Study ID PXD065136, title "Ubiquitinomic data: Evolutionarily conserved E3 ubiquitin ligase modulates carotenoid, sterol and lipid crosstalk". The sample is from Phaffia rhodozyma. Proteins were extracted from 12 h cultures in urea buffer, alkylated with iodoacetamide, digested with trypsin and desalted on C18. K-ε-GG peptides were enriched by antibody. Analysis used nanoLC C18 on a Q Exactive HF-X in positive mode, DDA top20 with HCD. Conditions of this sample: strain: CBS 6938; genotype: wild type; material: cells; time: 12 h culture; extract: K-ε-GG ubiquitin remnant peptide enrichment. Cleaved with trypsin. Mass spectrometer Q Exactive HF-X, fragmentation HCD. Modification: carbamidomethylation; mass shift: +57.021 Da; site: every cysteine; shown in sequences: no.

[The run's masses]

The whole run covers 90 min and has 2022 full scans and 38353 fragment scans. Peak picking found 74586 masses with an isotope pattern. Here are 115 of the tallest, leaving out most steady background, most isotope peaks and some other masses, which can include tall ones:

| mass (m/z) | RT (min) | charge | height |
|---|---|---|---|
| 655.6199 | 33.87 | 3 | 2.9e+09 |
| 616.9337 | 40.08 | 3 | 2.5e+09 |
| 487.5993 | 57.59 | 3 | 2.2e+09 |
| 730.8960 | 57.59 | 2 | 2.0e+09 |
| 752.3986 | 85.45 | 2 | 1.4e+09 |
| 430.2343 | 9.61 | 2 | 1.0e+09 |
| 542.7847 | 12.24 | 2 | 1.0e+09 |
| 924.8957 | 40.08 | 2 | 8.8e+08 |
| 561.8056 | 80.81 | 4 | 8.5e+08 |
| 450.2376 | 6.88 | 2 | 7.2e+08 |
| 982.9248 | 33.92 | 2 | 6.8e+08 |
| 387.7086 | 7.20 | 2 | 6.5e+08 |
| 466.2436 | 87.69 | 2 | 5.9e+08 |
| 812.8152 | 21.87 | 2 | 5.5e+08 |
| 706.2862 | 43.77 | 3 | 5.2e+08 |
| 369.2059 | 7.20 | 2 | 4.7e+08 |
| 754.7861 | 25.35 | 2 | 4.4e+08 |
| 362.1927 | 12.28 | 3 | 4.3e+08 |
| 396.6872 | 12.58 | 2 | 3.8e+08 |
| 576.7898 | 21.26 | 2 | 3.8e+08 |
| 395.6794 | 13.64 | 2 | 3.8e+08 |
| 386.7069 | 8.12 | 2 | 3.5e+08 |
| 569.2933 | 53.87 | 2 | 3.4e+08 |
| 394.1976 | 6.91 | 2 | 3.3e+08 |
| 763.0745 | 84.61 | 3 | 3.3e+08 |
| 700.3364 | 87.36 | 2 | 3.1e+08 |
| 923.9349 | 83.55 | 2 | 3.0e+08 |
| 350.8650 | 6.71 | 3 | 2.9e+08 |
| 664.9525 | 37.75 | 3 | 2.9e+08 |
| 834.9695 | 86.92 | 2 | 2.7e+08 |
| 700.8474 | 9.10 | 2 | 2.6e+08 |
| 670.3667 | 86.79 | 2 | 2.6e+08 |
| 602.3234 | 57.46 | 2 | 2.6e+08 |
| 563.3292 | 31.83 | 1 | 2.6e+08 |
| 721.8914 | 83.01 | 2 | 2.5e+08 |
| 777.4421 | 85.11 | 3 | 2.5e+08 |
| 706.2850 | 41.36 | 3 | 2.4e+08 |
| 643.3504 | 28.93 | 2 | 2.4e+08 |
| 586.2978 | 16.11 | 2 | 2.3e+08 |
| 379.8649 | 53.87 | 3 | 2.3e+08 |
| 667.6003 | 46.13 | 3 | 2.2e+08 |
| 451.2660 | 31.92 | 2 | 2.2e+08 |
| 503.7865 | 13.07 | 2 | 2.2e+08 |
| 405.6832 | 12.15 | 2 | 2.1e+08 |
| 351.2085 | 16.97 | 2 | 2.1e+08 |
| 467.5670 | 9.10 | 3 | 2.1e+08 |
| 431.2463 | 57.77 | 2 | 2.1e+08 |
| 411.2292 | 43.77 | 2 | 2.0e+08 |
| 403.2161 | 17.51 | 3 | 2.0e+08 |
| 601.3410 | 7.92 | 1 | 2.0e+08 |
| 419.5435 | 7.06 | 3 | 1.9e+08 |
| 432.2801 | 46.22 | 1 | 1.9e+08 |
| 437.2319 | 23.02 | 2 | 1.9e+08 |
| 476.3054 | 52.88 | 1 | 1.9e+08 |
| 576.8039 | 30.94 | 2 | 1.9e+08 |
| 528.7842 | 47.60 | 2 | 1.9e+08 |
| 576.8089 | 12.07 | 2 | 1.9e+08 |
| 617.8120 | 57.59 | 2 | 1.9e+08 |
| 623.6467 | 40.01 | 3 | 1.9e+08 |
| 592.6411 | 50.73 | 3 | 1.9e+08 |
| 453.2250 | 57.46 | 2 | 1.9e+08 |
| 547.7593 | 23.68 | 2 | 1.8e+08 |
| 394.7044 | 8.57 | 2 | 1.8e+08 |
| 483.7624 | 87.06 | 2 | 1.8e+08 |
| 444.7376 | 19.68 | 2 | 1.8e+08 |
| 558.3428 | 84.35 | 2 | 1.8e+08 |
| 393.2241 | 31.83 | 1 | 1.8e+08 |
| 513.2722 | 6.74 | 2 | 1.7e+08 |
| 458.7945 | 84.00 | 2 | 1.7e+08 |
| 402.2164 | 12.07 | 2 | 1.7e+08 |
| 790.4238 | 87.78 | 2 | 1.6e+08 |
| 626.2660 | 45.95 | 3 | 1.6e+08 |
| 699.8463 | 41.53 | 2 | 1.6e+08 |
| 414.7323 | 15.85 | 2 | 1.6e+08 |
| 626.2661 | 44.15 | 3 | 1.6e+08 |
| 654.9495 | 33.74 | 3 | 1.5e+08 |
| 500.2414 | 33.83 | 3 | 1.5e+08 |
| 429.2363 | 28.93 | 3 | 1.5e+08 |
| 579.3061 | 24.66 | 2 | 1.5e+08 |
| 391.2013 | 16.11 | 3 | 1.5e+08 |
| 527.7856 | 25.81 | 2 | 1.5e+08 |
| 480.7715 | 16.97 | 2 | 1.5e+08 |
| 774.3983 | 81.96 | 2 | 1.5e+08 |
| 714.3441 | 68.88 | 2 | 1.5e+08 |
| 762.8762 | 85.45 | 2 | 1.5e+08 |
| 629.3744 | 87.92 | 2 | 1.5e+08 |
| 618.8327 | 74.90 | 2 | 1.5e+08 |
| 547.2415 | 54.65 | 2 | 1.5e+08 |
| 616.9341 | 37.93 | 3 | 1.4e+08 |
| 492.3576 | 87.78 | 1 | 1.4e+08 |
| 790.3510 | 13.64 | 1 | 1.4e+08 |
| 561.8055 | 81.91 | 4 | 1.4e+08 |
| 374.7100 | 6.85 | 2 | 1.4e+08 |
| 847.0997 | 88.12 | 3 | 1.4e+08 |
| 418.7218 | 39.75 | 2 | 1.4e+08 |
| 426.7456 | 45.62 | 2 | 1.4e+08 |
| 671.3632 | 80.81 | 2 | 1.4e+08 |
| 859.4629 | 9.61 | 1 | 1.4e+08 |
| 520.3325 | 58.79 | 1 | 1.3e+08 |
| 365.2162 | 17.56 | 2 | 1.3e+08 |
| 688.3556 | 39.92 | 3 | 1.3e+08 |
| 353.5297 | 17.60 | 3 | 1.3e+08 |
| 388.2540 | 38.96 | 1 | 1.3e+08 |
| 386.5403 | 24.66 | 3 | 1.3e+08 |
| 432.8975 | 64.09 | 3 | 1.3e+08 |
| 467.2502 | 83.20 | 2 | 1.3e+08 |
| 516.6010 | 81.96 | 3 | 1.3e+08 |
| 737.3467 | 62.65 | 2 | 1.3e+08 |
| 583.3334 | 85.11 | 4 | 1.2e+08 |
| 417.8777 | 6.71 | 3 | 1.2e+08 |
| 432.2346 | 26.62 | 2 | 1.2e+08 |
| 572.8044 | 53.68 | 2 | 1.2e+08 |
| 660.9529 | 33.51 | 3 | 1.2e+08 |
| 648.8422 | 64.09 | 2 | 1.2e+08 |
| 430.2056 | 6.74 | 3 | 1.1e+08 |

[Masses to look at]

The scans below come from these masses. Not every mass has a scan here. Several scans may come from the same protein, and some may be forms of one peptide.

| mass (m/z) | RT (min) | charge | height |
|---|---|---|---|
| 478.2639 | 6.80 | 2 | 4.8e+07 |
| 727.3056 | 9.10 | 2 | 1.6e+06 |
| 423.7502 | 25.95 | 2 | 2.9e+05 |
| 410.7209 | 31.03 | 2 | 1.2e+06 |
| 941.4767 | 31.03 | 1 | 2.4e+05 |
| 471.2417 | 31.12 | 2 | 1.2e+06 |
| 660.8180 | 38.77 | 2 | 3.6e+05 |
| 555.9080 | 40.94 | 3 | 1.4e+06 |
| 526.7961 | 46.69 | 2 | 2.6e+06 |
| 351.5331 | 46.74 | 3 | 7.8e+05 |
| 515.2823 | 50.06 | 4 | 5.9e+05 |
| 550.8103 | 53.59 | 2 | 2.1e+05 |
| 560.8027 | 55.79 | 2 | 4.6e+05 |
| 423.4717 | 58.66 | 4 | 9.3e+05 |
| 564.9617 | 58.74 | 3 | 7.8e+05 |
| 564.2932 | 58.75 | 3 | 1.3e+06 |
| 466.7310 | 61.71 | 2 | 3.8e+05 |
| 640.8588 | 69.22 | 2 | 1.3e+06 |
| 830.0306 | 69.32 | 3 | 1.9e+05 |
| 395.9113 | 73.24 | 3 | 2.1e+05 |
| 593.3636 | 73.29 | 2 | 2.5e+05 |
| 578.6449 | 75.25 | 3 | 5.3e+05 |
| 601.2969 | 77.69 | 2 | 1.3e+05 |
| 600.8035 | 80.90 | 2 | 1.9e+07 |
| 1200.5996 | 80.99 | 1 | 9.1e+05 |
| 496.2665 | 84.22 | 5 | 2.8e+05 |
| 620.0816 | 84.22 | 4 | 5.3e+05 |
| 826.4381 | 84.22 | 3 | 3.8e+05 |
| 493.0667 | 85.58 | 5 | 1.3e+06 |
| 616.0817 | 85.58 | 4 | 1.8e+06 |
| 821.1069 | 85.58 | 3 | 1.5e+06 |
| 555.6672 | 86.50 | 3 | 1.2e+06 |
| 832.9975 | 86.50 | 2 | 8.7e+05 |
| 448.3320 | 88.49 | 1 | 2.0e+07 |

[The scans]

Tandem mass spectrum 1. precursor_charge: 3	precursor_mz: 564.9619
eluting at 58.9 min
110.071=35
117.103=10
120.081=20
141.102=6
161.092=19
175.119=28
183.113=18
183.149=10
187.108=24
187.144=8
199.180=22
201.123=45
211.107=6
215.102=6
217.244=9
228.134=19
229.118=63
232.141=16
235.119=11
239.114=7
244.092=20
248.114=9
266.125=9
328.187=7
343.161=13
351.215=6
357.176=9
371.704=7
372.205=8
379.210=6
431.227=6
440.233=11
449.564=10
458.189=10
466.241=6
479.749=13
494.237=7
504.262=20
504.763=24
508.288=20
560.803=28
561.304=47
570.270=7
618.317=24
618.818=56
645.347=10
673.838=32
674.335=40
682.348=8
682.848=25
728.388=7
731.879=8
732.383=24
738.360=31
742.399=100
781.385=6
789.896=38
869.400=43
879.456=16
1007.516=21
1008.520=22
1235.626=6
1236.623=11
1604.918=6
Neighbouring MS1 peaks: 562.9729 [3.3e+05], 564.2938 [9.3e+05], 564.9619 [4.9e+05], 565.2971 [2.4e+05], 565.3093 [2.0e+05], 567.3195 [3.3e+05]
Labelled peaks: immonium H = 110.07; immonium F = 120.08; y1 = 175.12; int(DV-CO) = 187.11; a2 = 201.12; b2-H2O = 211.11; int(DV) = 215.10; int(VQ) = 228.13; b2 = 229.12; int(HP) = 235.12; int(QD) = 244.09; int(GAH) = 266.13; b3 = 328.19; int(DVQ) = 343.16; int(QDI) = 357.18; y6++ = 371.70; y6++ 13C = 372.21; int(IGAH) = 379.21; y7-H2O++ = 431.23; y7++ = 440.23; int(DVQD) = 458.19; y9++ = 504.26; y9++ 13C = 504.76; y4 = 508.29; y10++ = 560.80; y10++ 13C = 561.30; y11++ = 618.32; y11++ 13C = 618.82; y5 = 645.35; y12-NH3++ = 673.84; y12-NH3++ 13C = 674.34; y12++ = 682.35; y12++ 13C = 682.85; y13++ = 731.88; y13++ 13C = 732.38; y6 = 742.40; y7 = 879.46; y9 = 1007.52; y9 13C = 1008.52; y11 = 1235.63; y11 13C = 1236.62
Best match: IDVQDIGAHPHSFVR selected as M+2
Est. probability: 0.99
Alternatives: n/a

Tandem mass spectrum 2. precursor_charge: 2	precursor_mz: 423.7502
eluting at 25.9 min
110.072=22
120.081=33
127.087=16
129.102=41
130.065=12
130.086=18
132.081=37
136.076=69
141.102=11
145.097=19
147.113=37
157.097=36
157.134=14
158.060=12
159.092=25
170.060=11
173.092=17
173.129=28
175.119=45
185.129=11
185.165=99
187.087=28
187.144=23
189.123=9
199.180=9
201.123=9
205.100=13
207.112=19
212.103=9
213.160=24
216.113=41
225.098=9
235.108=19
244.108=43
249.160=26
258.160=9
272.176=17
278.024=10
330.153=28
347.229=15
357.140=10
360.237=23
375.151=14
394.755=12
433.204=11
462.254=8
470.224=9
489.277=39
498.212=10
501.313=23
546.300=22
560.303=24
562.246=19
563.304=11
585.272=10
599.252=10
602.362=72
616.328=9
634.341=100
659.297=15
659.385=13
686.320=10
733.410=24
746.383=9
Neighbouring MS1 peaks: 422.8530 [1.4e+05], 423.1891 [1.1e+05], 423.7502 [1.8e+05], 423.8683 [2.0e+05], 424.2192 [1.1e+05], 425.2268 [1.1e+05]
Labelled peaks: y1-H2O = 129.10; y1-NH3 = 130.09; y1 = 147.11; a2 = 185.17; b2 = 213.16; y3 = 347.23; int(ATDS) = 375.15; y4 = 462.25; y5 = 563.30; y6-H2O = 616.33; y6 = 634.34; y7 = 733.41
Best match: IVATDSIK
Est. probability: 0.99
Alternatives: n/a

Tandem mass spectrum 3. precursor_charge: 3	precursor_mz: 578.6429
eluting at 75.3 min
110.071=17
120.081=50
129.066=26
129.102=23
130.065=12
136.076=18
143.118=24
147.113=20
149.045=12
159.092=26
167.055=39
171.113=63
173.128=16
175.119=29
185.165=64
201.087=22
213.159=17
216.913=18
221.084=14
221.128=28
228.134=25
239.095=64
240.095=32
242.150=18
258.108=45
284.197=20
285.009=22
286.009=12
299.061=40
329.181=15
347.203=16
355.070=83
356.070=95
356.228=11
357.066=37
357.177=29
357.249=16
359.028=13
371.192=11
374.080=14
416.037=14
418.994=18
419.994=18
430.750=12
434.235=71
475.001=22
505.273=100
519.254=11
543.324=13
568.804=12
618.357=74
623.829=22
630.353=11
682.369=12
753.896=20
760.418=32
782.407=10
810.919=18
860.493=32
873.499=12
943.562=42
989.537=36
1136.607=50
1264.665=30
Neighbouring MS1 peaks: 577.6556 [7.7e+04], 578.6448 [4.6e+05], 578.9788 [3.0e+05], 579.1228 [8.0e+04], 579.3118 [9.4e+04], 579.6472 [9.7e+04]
Labelled peaks: immonium F = 120.08; a2 = 143.12; b2 = 171.11; y1 = 175.12; b3 = 242.15; int(GAE) = 258.11; y3 = 347.20; int(EVQ) = 357.18; b4 = 371.19; y7++ = 430.75; y4 = 434.24; y5 = 505.27; int(FEK(+114.04)) = 519.25; y9++ = 568.80; y6 = 618.36; y10-H2O++ = 623.83; y11++ = 682.37; y13++ = 782.41; y14++ = 810.92; y7 = 860.49; y8 = 989.54; y9 = 1136.61; y10 = 1264.67
Best match: IGAEVQFEK(+114.04)LASTAR
Est. probability: 0.99
Alternatives: n/a

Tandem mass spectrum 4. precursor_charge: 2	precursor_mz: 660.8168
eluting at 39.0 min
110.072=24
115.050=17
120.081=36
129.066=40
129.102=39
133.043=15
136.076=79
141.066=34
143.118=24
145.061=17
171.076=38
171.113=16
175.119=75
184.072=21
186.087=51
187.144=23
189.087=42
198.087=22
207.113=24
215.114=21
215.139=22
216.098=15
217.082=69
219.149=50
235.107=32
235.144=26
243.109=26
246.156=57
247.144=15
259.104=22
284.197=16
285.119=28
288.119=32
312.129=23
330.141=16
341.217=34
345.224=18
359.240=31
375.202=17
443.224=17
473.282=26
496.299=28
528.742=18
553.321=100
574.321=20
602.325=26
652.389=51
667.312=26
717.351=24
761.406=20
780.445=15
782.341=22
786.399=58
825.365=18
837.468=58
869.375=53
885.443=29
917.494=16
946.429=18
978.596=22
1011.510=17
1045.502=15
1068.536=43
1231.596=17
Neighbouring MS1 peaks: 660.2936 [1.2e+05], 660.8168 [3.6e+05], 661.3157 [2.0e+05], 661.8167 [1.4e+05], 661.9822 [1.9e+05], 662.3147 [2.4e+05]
Labelled peaks: immonium F = 120.08; y1-H2O = 129.10; immonium C(cam) = 133.04; a2 = 219.15; b2 = 247.14; b3 = 375.20; y9-H2O++ = 528.74; y5 = 574.32; y7 = 786.40; y8 = 946.43
Best match: FVQCPDGELQK
Est. probability: 0.90
Alternatives: n/a

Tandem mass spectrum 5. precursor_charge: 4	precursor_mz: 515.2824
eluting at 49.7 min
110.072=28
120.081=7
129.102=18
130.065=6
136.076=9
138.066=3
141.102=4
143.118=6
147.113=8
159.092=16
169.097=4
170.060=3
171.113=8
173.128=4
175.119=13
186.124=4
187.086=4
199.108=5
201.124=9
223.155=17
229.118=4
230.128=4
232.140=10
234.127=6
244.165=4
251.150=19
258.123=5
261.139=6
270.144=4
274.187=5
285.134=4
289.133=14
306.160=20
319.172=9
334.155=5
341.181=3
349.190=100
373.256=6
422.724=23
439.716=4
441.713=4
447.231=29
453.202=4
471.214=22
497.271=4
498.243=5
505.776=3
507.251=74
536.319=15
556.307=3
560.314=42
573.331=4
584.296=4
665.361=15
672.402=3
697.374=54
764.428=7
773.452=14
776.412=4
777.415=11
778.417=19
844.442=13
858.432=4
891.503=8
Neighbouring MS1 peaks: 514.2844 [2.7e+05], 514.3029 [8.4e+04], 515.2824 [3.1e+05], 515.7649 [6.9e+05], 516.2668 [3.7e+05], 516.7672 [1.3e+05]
Labelled peaks: immonium Y = 136.08; a2 = 171.11; y1 = 175.12; b2 = 199.11; b3 = 270.14; y2 = 274.19; b4 = 341.18; y3 = 373.26; y4 = 536.32; y5 = 665.36; y6 = 764.43
Best match: TPAADGKPAKQEVVEYVVR selected as M+1
Est. probability: 0.90
Alternatives: n/a

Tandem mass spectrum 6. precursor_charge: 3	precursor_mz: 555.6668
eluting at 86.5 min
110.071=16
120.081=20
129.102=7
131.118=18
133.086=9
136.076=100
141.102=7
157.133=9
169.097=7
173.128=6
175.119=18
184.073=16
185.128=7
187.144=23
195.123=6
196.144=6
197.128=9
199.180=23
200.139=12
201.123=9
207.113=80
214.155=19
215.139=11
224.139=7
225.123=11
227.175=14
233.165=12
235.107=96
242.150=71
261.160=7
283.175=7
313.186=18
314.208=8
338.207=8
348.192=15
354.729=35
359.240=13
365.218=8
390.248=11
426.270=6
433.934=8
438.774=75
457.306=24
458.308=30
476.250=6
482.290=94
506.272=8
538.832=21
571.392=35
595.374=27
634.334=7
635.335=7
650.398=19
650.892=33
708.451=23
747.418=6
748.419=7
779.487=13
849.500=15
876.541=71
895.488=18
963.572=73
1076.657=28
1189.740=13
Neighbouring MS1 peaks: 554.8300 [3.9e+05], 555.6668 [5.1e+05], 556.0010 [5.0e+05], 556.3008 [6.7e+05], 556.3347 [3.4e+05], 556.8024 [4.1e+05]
Labelled peaks: immonium H = 110.07; immonium Y = 136.08; int(PA-CO) = 141.10; int(AL-CO) = 157.13; int(PA) = 169.10; int(IS-CO) = 173.13; y1 = 175.12; int(AL) = 185.13; int(LI-CO) = 199.18; int(IS) = 201.12; a2 = 207.11; int(LQ-CO) = 214.16; int(LI) = 227.18; b2 = 235.11; int(LQ) = 242.15; int(ALQ) = 313.19; int(LIS) = 314.21; b3 = 348.19; y6++ = 354.73; y3 = 359.24; y7++ = 390.25; int(ALQL) = 426.27; y8++ = 438.77; y4 = 458.31; b4 = 476.25; y9++ = 482.29; y10++ = 538.83; y5 = 571.39; y11++ = 595.37; y12-H2O++ = 650.40; y12-NH3++ = 650.89; y6 = 708.45; y7 = 779.49; y8 = 876.54; y9 = 963.57; y10 = 1076.66; y11 = 1189.74
Best match: YALQLISPAHLVALR
Est. probability: 0.99
Alternatives: n/a

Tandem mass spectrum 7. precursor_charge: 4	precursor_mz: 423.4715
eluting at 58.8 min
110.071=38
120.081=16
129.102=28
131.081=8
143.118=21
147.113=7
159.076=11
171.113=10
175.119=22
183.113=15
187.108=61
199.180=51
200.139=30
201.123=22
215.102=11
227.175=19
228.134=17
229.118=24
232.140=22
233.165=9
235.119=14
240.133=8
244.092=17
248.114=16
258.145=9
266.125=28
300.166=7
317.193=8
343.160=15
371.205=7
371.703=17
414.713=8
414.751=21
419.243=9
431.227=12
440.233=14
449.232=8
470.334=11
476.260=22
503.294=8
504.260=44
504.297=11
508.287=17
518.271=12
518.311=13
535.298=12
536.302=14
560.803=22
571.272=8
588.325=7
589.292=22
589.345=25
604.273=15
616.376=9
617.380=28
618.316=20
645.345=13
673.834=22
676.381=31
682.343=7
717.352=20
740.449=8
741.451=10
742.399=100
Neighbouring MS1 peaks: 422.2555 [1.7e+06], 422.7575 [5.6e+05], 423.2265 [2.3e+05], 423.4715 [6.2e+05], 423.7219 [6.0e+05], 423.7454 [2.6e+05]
Labelled peaks: immonium H = 110.07; immonium F = 120.08; y1 = 175.12; a2 = 201.12; b2 = 229.12; int(GAH) = 266.13; int(DVQ) = 343.16; y6++ = 371.70; y7-H2O++ = 431.23; y7++ = 440.23; y9++ = 504.26; y4 = 508.29; y10++ = 560.80; b5 = 571.27; y11++ = 618.32; y5 = 645.35; y12-NH3++ = 673.83; y12++ = 682.34; y6 = 742.40
Best match: IDVQDIGAHPHSFVR
Est. probability: 0.99
Alternatives: n/a

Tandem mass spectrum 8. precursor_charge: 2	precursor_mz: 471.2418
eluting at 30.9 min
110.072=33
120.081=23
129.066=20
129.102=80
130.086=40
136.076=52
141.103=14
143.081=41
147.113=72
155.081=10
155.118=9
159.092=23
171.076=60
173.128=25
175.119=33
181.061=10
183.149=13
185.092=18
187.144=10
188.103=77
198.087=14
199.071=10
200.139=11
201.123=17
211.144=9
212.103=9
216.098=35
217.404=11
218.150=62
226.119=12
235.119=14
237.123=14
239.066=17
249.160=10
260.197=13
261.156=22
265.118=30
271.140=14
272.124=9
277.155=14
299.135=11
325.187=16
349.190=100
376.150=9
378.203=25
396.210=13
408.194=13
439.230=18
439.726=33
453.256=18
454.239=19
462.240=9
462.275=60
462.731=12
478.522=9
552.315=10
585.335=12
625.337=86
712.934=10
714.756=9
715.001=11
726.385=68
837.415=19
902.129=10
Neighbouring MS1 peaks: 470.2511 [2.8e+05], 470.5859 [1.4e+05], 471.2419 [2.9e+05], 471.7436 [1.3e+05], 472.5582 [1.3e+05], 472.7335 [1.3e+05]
Labelled peaks: y1-H2O = 129.10; y1-NH3 = 130.09; immonium Y = 136.08; y1 = 147.11; a2 = 188.10; b2-H2O = 198.09; b2-NH3 = 199.07; y2-H2O = 200.14; y2-NH3 = 201.12; b2 = 216.10; y2 = 218.15; int(TY-CO) = 237.12; int(YI-CO) = 249.16; int(TY) = 265.12; int(YI) = 277.16; b3-H2O = 299.14; y3 = 349.19; int(TYI) = 378.20; int(YIM) = 408.19; p-H2O++ = 462.24; y4 = 462.28; p-NH3++ = 462.73; y5 = 625.34; y6 = 726.39
Best match: NTTYIMAK
Est. probability: 0.99
Alternatives: n/a

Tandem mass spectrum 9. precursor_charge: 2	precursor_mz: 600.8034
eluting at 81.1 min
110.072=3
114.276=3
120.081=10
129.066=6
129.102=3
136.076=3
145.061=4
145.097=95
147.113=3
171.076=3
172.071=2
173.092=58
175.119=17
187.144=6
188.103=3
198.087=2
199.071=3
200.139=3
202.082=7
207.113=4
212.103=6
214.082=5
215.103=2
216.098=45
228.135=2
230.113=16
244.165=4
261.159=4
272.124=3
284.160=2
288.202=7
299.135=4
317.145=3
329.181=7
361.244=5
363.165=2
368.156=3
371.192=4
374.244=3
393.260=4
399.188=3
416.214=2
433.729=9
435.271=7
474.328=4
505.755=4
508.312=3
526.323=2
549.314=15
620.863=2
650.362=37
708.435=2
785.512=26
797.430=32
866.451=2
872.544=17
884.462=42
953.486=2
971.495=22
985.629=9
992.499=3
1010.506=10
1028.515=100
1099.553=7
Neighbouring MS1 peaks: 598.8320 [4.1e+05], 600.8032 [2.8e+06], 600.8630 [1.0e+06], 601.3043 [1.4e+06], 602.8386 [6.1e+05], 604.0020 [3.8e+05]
Labelled peaks: immonium F = 120.08; int(AG) = 129.07; int(GS) = 145.06; a2 = 145.10; b2 = 173.09; y1 = 175.12; int(TN-CO) = 188.10; int(TN-H2O) = 198.09; b3-H2O = 212.10; int(TN) = 216.10; b3 = 230.11; int(FL) = 261.16; y2 = 288.20; b4-H2O = 299.14; b4 = 317.15; int(FTN) = 363.17; y7-H2O++ = 433.73; y3 = 435.27; y9-H2O++ = 505.76; y4 = 549.31; y5 = 650.36; y6 = 797.43; y7-H2O = 866.45; y7 = 884.46; y8-H2O = 953.49; y8 = 971.50; y9-H2O = 1010.51; y9 = 1028.52; y10 = 1099.55
Best match: TAGSSFTNFLR
Est. probability: 0.99
Alternatives: n/a

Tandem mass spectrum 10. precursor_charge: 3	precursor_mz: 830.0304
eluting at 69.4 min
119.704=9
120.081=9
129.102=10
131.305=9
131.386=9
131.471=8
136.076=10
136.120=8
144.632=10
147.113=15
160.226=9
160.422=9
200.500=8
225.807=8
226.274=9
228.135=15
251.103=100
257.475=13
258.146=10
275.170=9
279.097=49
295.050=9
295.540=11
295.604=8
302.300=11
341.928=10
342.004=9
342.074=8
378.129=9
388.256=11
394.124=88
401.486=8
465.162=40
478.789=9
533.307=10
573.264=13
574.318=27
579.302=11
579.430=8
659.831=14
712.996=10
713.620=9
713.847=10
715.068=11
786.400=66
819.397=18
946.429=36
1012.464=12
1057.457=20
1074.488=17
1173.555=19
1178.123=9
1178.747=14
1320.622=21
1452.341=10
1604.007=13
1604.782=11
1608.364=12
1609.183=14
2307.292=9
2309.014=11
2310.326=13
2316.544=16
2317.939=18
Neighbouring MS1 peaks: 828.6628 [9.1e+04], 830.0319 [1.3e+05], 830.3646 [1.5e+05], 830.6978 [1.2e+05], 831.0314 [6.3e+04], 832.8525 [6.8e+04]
Relative to scan 4, this peptide measures about 1167.45 Da heavier. Shared peaks include that scan's y5, y7 and y8.
Labelled peaks: immonium F = 120.08; y1-H2O = 129.10; immonium Y = 136.08; y1 = 147.11; int(VQ) = 228.14; a2 = 251.10; y2-NH3 = 258.15; y2 = 275.17; b2 = 279.10; y3 = 388.26; b3 = 394.12; b4 = 465.16; y5 = 574.32; y7 = 786.40; y8 = 946.43; y17++ = 1012.46; y9-NH3 = 1057.46; y9 = 1074.49; y10 = 1173.56; y11 = 1320.62
Best match: DYDAMGGDTK(+114.04)FVQCPDGELQK
Est. probability: 0.99
Alternatives: n/a

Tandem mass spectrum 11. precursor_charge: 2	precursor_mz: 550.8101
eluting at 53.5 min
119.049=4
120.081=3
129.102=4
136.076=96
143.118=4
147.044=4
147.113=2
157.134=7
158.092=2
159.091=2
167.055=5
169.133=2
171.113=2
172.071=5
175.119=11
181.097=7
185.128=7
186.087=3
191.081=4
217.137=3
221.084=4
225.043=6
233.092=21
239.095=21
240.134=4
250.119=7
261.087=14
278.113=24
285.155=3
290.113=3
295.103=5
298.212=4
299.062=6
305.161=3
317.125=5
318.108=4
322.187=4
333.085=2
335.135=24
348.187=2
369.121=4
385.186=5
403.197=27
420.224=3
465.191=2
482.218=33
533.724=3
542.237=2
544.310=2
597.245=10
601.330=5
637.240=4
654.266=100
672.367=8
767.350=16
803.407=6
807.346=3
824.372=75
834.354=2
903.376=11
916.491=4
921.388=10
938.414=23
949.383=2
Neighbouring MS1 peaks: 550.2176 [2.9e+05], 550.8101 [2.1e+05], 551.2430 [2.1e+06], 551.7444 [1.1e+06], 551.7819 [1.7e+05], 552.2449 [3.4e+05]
Labelled peaks: y1-H2O = 129.10; y1 = 147.11; a2 = 157.13; b2 = 185.13; b3 = 298.21; y4 = 348.19; y6 = 544.31; y7 = 601.33; y8 = 672.37; y9 = 803.41; y10 = 916.49
Best match: AILMAGPVGSGK
Est. probability: 0.90
Alternatives: n/a
Further peaks fit a co-eluting peptide: YNGLGDCFR (2+), giving y1 = 175.12; b2 = 278.11; y2 = 322.19; b3 = 335.14; y3 = 482.22; y4 = 597.25; y5 = 654.27; y6 = 767.35; y7 = 824.37; y8 = 938.41

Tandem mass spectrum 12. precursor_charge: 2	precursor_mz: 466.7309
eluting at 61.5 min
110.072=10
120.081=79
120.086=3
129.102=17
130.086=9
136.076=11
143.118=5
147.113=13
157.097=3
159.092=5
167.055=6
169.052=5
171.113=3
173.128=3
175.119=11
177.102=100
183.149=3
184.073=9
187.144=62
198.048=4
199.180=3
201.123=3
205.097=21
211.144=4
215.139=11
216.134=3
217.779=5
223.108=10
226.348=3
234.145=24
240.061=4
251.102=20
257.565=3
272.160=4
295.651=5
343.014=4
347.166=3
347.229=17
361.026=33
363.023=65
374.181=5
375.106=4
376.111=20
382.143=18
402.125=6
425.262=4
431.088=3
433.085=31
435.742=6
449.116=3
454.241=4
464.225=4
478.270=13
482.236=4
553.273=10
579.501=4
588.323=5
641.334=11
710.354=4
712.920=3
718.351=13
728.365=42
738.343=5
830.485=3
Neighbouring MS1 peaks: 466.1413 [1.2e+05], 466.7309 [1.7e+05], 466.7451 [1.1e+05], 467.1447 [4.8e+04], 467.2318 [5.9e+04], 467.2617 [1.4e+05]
Labelled peaks: immonium F = 120.08; y1-H2O = 129.10; y1-NH3 = 130.09; immonium Y = 136.08; y1 = 147.11; int(LS-CO) = 173.13; a2 = 177.10; int(LS) = 201.12; b2 = 205.10; y2-H2O = 216.13; int(SY-CO) = 223.11; y2 = 234.15; int(SY) = 251.10; y3 = 347.23; int(SYM) = 382.14; y4 = 478.27; y5 = 641.33; y6-H2O = 710.35; y6 = 728.37
Best match: GFSYMLSK
Est. probability: 0.99
Alternatives: n/a

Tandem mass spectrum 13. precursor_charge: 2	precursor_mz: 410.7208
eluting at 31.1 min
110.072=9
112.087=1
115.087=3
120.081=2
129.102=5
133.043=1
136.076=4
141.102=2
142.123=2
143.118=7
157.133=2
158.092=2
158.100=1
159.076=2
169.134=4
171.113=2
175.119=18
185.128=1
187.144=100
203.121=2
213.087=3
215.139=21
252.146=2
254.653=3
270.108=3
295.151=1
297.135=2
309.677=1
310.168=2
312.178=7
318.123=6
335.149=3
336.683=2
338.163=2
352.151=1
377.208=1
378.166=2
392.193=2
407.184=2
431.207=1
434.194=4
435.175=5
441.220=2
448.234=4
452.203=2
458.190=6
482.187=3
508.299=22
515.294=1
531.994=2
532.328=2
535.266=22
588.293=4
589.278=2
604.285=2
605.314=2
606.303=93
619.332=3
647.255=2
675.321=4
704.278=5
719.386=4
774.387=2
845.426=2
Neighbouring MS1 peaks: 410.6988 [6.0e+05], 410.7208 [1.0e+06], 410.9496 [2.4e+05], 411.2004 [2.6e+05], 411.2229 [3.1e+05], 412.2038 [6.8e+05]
Labelled peaks: immonium R-NH3 = 112.09; immonium C(cam) = 133.04; int(LA-CO) = 157.13; y1-NH3 = 158.09; int(AS) = 159.08; y1 = 175.12; int(LA) = 185.13; a2 = 187.14; b2 = 215.14; y2-NH3 = 318.12; y2 = 335.15; y3-NH3 = 431.21; y3 = 448.23; y4 = 535.27; y5-H2O = 588.29; y5-NH3 = 589.28; y5 = 606.30; y6 = 719.39
Best match: TLASLCR
Est. probability: 0.98
Alternatives: n/a

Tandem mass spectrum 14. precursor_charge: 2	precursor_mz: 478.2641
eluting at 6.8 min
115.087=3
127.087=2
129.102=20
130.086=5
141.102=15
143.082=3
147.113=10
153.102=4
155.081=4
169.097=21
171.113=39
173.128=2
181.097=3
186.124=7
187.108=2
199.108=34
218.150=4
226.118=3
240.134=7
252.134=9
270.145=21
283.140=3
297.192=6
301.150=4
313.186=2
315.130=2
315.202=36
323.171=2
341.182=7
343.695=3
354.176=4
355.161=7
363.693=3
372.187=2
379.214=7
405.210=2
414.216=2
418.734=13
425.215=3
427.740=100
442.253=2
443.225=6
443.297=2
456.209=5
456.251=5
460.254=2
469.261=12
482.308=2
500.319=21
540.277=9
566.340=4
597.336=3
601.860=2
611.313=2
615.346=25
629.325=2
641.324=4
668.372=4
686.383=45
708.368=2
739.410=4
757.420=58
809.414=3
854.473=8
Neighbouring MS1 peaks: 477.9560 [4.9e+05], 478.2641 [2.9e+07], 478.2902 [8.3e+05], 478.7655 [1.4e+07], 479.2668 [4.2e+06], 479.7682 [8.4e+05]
Labelled peaks: int(AA-CO) = 115.09; y1-H2O = 129.10; y1-NH3 = 130.09; int(PA-CO) = 141.10; int(AA) = 143.08; y1 = 147.11; int(PA) = 169.10; a2 = 171.11; b2-H2O = 181.10; int(GK) = 186.12; b2 = 199.11; y2 = 218.15; int(PAA) = 240.13; b3-H2O = 252.13; b3 = 270.15; y3-H2O = 297.19; int(DGK) = 301.15; a4 = 313.19; int(AADG) = 315.13; y3 = 315.20; b4-H2O = 323.17; b4 = 341.18; y7++ = 343.70; int(PAAD) = 355.16; int(ADGK) = 372.19; y8++ = 379.21; b9++ = 405.21; y9-H2O++ = 418.73; y9++ = 427.74; y4 = 443.30; b5 = 456.21; p-H2O++ = 469.26; y5 = 500.32; int(PAADGK) = 540.28; y6-H2O = 597.34; y6 = 615.35; b7 = 641.32; y7-H2O = 668.37; y7 = 686.38; y8-H2O = 739.41; y8 = 757.42; b9 = 809.41; y9 = 854.47
Best match: TPAADGKPAK
Est. probability: 0.99
Alternatives: n/a

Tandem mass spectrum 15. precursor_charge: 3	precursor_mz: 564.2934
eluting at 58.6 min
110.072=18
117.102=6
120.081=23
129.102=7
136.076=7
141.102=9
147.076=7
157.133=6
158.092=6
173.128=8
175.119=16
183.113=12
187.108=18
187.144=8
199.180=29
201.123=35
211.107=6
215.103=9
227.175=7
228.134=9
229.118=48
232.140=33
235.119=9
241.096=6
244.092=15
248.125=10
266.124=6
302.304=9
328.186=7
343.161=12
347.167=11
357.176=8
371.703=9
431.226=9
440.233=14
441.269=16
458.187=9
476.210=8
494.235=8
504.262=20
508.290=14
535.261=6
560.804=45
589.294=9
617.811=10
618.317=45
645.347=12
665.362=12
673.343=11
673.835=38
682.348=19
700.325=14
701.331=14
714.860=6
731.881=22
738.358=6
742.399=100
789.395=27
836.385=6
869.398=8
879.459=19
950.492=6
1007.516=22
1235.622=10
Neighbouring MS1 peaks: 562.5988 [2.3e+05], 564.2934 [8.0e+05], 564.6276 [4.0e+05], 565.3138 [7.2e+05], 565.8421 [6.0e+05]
The same neutral mass as scan 7, in a different charge state and at about the same time. Shared peaks include scan 7's y5, y6, y6++, y7++, y9++, y10++, y11++ and y12++.
Labelled peaks: immonium H = 110.07; immonium F = 120.08; y1-NH3 = 158.09; y1 = 175.12; int(DV-CO) = 187.11; a2 = 201.12; b2-H2O = 211.11; int(DV) = 215.10; int(VQ) = 228.13; b2 = 229.12; int(HP) = 235.12; int(QD) = 244.09; int(GAH) = 266.12; b3 = 328.19; int(DVQ) = 343.16; int(QDI) = 357.18; y6++ = 371.70; y7-H2O++ = 431.23; y7++ = 440.23; int(DVQD) = 458.19; y9++ = 504.26; y4 = 508.29; y10++ = 560.80; y11++ = 618.32; y5 = 645.35; y12-H2O++ = 673.34; y12-NH3++ = 673.84; y12++ = 682.35; y13++ = 731.88; y6 = 742.40; y14++ = 789.40; y7 = 879.46; y8 = 950.49; y9 = 1007.52; y11 = 1235.62
Best match: IDVQDIGAHPHSFVR
Est. probability: 0.99
Alternatives: n/a

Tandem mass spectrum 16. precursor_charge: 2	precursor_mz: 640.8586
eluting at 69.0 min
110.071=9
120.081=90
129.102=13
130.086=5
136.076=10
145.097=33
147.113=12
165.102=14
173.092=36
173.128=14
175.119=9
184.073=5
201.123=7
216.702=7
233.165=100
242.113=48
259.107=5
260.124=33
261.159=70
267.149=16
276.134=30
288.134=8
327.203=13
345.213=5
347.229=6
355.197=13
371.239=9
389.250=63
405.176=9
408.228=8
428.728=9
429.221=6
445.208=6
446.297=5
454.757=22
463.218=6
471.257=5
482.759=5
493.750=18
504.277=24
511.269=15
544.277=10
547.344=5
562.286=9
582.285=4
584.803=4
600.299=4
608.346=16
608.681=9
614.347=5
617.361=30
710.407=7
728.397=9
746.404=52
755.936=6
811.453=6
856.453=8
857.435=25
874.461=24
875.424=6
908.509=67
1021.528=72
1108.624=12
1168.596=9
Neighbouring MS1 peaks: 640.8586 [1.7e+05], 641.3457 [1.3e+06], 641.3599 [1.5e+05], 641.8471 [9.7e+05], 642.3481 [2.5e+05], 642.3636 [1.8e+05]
Labelled peaks: y1-H2O = 129.10; y1-NH3 = 130.09; immonium Y = 136.08; a2 = 145.10; y1 = 147.11; b2 = 173.09; b3-H2O = 242.11; b3 = 260.12; y3 = 347.23; b4-H2O = 355.20; y4 = 446.30; y8++ = 454.76; int(PTYT) = 463.22; y5 = 547.34; int(PTYTV) = 562.29; y6 = 710.41; y7 = 811.45; y8 = 908.51; y10 = 1108.62
Best match: TASLPTYTVLSK
Est. probability: 0.99
Alternatives: n/a

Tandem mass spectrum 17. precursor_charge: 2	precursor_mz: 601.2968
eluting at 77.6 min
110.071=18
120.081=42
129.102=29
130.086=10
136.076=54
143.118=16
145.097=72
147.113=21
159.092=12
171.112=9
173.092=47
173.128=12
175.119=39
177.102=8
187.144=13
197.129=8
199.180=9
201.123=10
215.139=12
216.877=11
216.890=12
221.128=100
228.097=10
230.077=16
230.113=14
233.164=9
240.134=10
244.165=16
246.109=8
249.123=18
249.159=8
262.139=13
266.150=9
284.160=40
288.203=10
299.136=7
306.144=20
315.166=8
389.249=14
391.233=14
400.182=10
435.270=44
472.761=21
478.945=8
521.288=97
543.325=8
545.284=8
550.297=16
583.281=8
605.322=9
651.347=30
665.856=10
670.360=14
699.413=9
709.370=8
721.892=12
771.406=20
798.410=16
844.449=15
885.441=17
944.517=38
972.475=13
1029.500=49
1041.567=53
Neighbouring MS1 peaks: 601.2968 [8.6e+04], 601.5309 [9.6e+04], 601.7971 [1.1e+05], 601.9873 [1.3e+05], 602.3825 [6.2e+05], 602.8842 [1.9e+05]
Against scan 9, the neutral mass is about 0.99 Da heavier. The peaks in common include that scan's b2, b3, y1, y2 and y3. Shifted by that mass: scan 9's y4 to 550.30, y5 to 651.35, y6 to 798.41, y7 to 885.44, y8 to 972.48.
Labelled peaks: immonium F = 120.08; a2 = 145.10; b2 = 173.09; y1 = 175.12; b3 = 230.11; y2 = 288.20; b4-H2O = 299.14; y3 = 435.27; y4 = 550.30; y5 = 651.35; y6 = 798.41; y7 = 885.44; y8 = 972.48; y9 = 1029.50
Best match: TAGSSFTN(+0.98)FLR
Est. probability: 0.99
Alternatives: n/a

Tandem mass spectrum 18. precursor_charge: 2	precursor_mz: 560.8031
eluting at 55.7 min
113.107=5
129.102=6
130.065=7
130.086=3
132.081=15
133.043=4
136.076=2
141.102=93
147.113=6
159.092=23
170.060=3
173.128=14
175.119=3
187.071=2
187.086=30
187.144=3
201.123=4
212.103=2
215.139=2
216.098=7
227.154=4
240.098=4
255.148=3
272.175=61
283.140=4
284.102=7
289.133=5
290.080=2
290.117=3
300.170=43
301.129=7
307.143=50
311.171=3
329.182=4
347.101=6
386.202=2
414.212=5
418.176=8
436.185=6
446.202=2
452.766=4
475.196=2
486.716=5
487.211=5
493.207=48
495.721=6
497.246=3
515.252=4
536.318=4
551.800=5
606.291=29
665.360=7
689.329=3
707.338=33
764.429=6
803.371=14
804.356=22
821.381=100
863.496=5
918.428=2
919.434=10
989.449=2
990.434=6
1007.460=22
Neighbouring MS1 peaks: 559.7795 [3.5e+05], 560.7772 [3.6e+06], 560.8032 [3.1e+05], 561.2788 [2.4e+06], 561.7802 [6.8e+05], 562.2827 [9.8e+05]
Labelled peaks: immonium Y = 136.08; y1 = 175.12; b2-H2O = 240.10; a3 = 329.18; y4 = 536.32; p-H2O++ = 551.80; y5 = 665.36; y6 = 764.43; y7 = 863.50
Best match: QEVVEYVVR
Est. probability: 0.90
Alternatives: n/a
Further peaks fit a co-eluting peptide: LWNTLGECK (2+), giving y1 = 147.11; b2 = 300.17; y2 = 307.14; b3 = 414.21; y3 = 436.19; y4 = 493.21; y5 = 606.29; y6 = 707.34; y7 = 821.38; y8 = 1007.46

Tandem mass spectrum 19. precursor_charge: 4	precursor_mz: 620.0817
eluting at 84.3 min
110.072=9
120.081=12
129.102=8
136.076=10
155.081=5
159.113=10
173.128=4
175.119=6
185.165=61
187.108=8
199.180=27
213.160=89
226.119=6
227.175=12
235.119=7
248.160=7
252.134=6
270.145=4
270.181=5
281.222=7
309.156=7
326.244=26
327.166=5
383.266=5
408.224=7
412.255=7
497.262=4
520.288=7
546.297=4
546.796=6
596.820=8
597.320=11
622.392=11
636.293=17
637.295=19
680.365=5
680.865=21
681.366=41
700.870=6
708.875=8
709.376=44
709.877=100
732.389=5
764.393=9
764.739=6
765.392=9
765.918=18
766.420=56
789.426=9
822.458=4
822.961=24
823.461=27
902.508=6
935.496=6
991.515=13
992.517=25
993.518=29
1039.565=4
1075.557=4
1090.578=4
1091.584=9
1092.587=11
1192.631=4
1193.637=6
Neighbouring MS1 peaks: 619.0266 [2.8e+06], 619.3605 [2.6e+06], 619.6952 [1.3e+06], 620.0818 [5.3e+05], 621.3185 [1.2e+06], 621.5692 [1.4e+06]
Labelled peaks: immonium H = 110.07; immonium F = 120.08; y1-H2O = 129.10; a2 = 159.11; b2 = 187.11; y2 = 248.16; b5 = 520.29; y7 = 789.43; y8 = 902.51; b18++ = 992.52; y9 = 1039.57
Best match: VSPHVM(+15.99)TPELFALHLGTHFVTK
Est. probability: 0.90
Alternatives: n/a

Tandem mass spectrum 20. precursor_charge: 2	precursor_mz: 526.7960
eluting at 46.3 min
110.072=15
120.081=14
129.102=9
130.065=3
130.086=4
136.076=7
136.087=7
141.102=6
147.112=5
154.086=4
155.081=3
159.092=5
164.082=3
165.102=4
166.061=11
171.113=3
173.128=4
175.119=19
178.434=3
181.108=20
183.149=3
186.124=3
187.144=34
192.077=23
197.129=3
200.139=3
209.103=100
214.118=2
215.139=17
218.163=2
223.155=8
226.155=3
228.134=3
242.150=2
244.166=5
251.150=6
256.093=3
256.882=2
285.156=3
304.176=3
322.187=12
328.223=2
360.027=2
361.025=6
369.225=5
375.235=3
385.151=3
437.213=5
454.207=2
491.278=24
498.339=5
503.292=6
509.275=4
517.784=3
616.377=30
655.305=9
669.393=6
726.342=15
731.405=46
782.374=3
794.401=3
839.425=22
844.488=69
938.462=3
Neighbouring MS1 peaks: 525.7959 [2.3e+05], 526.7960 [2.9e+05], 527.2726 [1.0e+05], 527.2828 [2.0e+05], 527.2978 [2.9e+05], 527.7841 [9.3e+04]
Labelled peaks: immonium H = 110.07; y1 = 175.12; a2 = 181.11; b2 = 209.10; int(HI-CO) = 223.16; int(IQ) = 242.15; int(HI) = 251.15; b3-H2O = 304.18; b3 = 322.19; y3 = 375.24; b4 = 437.21; y8++ = 491.28; y4 = 503.29; y5 = 616.38; y6 = 731.41; y7 = 844.49
Best match: AHIDIQSLR
Est. probability: 0.99
Alternatives: n/a

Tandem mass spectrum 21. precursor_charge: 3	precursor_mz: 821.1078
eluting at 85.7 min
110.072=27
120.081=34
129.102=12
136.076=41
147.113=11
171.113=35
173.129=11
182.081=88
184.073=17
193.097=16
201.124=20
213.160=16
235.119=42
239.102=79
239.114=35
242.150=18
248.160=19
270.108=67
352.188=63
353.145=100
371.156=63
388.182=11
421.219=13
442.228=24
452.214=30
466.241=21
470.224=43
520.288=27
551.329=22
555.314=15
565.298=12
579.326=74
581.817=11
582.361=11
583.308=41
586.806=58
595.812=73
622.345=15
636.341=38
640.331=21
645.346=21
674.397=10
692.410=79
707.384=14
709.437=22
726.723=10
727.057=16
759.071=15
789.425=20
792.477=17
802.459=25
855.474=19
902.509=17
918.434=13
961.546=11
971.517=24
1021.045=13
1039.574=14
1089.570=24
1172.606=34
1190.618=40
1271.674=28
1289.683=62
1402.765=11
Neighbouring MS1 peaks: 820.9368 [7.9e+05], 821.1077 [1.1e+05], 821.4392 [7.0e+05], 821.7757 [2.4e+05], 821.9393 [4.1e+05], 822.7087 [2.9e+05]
Compared with scan 19, the neutral mass is about 16.00 Da lighter. Shared peaks include scan 19's b5, y2, y7, y8 and y9.
Labelled peaks: immonium H = 110.07; immonium F = 120.08; y1-H2O = 129.10; y1 = 147.11; y2 = 248.16; b4 = 421.22; b5 = 520.29; y19+++ = 726.72; y19+++ 13C = 727.06; y20+++ = 759.07; y7 = 789.43; y15++ = 855.47; y8 = 902.51; y17++ = 971.52; y18++ = 1021.05; y9 = 1039.57; y19++ = 1089.57; y21-H2O++ = 1172.61
Best match: VSPHVMTPELFALHLGTHFVTK
Est. probability: 0.90
Alternatives: n/a

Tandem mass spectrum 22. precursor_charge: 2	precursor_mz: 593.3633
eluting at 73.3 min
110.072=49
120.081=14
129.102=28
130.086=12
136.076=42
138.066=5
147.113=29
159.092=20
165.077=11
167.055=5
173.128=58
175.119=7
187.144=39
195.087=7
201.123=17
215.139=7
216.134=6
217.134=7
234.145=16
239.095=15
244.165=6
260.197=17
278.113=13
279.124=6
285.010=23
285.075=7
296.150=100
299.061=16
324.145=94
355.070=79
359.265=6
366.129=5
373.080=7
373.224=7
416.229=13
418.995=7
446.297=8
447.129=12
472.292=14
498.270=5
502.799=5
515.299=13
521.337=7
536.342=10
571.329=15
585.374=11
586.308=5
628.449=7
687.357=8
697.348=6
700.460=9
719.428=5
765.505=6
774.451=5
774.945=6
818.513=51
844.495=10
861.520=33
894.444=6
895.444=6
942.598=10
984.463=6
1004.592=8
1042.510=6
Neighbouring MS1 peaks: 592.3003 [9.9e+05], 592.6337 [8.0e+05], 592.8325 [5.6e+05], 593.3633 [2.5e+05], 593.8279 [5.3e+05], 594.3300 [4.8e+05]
Labelled peaks: y1-H2O = 129.10; y1-NH3 = 130.09; y1 = 147.11; a3 = 216.13; y2 = 260.20; y3 = 359.27; y8++ = 521.34; b6-NH3 = 697.35; y6 = 700.46; y7 = 942.60
Best match: SGVK(+114.04)DLLVLK
Est. probability: 0.90
Alternatives: n/a

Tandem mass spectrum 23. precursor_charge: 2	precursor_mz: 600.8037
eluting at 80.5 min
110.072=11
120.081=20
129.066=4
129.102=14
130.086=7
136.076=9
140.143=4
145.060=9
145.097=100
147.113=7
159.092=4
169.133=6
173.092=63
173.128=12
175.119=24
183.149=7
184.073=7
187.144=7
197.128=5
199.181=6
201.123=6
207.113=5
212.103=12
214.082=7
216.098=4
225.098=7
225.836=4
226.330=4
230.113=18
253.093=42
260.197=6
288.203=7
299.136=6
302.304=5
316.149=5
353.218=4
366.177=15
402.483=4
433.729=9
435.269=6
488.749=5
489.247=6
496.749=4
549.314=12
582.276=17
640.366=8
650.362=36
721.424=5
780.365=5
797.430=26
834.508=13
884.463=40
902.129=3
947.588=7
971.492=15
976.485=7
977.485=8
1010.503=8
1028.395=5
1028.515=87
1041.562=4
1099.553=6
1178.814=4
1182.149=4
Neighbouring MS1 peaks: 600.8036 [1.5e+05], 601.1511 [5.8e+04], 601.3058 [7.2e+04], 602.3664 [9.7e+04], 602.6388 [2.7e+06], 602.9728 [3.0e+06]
The same precursor as scan 9. Shared peaks include scan 9's y3, y4, y5, y6, y7, y8, y9 and y10.
Labelled peaks: immonium F = 120.08; int(AG) = 129.07; int(GS) = 145.06; a2 = 145.10; b2 = 173.09; y1 = 175.12; b3-H2O = 212.10; int(TN) = 216.10; b3 = 230.11; y2 = 288.20; b4-H2O = 299.14; y7-H2O++ = 433.73; y3 = 435.27; y4 = 549.31; y5 = 650.36; y6 = 797.43; y7 = 884.46; y8 = 971.49; y9-H2O = 1010.50; y9 = 1028.52; y10 = 1099.55
Best match: TAGSSFTNFLR
Est. probability: 0.99
Alternatives: n/a

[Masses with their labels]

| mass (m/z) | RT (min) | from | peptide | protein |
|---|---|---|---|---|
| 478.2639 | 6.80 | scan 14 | TPAADGKPAK | Uricase (A0A0F7SNW7) |
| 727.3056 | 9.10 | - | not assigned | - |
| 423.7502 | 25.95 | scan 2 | IVATDSIK | Uricase (A0A0F7SNW7) |
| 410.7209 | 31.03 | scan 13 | TLASLCR | COP9 signalosome complex subunit 4 (A0A0F7SL75) |
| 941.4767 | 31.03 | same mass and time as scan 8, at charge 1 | NTTYIMAK | Uricase (A0A0F7SNW7) |
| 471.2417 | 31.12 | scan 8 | NTTYIMAK | Uricase (A0A0F7SNW7) |
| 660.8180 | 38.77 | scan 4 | FVQCPDGELQK | RuvB-like helicase (A0A0F7SVK1) |
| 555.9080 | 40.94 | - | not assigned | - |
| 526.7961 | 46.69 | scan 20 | AHIDIQSLR | Uricase (A0A0F7SNW7) |
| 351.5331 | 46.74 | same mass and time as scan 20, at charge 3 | AHIDIQSLR | Uricase (A0A0F7SNW7) |
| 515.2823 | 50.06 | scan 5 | TPAADGKPAKQEVVEYVVR selected as M+1 | Uricase (A0A0F7SNW7) |
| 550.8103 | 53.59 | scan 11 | AILMAGPVGSGK | RuvB-like helicase (A0A0F7SVK1) |
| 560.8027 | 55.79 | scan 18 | QEVVEYVVR | Uricase (A0A0F7SNW7) |
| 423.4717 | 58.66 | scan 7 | IDVQDIGAHPHSFVR | Uricase (A0A0F7SNW7) |
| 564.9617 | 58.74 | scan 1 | IDVQDIGAHPHSFVR selected as M+2 | Uricase (A0A0F7SNW7) |
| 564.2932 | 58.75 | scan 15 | IDVQDIGAHPHSFVR | Uricase (A0A0F7SNW7) |
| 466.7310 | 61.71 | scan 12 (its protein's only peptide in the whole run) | GFSYMLSK | Mitochondrial processing peptidase, alpha subunit (A0A0F7SSW7) (rests on one peptide) |
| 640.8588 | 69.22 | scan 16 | TASLPTYTVLSK | COP9 signalosome complex subunit 4 (A0A0F7SL75) |
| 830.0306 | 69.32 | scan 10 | DYDAMGGDTK(+114.04)FVQCPDGELQK | RuvB-like helicase (A0A0F7SVK1) |
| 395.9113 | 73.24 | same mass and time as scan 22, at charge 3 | SGVK(+114.04)DLLVLK | Uricase (A0A0F7SNW7) |
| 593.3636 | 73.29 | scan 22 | SGVK(+114.04)DLLVLK | Uricase (A0A0F7SNW7) |
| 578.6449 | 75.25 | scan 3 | IGAEVQFEK(+114.04)LASTAR | Uricase (A0A0F7SNW7) |
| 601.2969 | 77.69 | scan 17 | TAGSSFTN(+0.98)FLR | Uricase (A0A0F7SNW7) |
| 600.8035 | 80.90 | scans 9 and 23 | TAGSSFTNFLR | Uricase (A0A0F7SNW7) |
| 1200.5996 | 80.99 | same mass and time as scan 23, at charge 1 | TAGSSFTNFLR | Uricase (A0A0F7SNW7) |
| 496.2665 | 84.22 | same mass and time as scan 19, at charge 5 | VSPHVM(+15.99)TPELFALHLGTHFVTK | Uricase (A0A0F7SNW7) |
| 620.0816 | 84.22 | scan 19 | VSPHVM(+15.99)TPELFALHLGTHFVTK | Uricase (A0A0F7SNW7) |
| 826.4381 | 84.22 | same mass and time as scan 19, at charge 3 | VSPHVM(+15.99)TPELFALHLGTHFVTK | Uricase (A0A0F7SNW7) |
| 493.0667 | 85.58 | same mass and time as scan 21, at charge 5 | VSPHVMTPELFALHLGTHFVTK | Uricase (A0A0F7SNW7) |
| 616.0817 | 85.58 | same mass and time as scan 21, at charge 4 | VSPHVMTPELFALHLGTHFVTK | Uricase (A0A0F7SNW7) |
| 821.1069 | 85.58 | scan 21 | VSPHVMTPELFALHLGTHFVTK | Uricase (A0A0F7SNW7) |
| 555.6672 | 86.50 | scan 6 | YALQLISPAHLVALR | RuvB-like helicase (A0A0F7SVK1) |
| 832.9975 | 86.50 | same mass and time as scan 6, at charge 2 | YALQLISPAHLVALR | RuvB-like helicase (A0A0F7SVK1) |
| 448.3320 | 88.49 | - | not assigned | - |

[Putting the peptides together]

- Scans 1, 2, 3, 5, 7, 8, 9, 14, 15, 17, 18, 19, 20, 21, 22 and 23: 11 peptides of Uricase (A0A0F7SNW7, Phaffia rhodozyma). These scans cover residues 29-47, 66-103, 110-118, 122-136, 162-182 and 222-236 of its 321 residues.
- Scans 4, 6, 10 and 11: 4 peptides of RuvB-like helicase (A0A0F7SVK1, Phaffia rhodozyma). These scans cover residues 69-80, 210-230 and 397-411 of its 471 residues.
- Scans 13 and 16: 2 peptides of COP9 signalosome complex subunit 4 (A0A0F7SL75, Phaffia rhodozyma). These scans cover residues 247-253 and 257-268 of its 503 residues.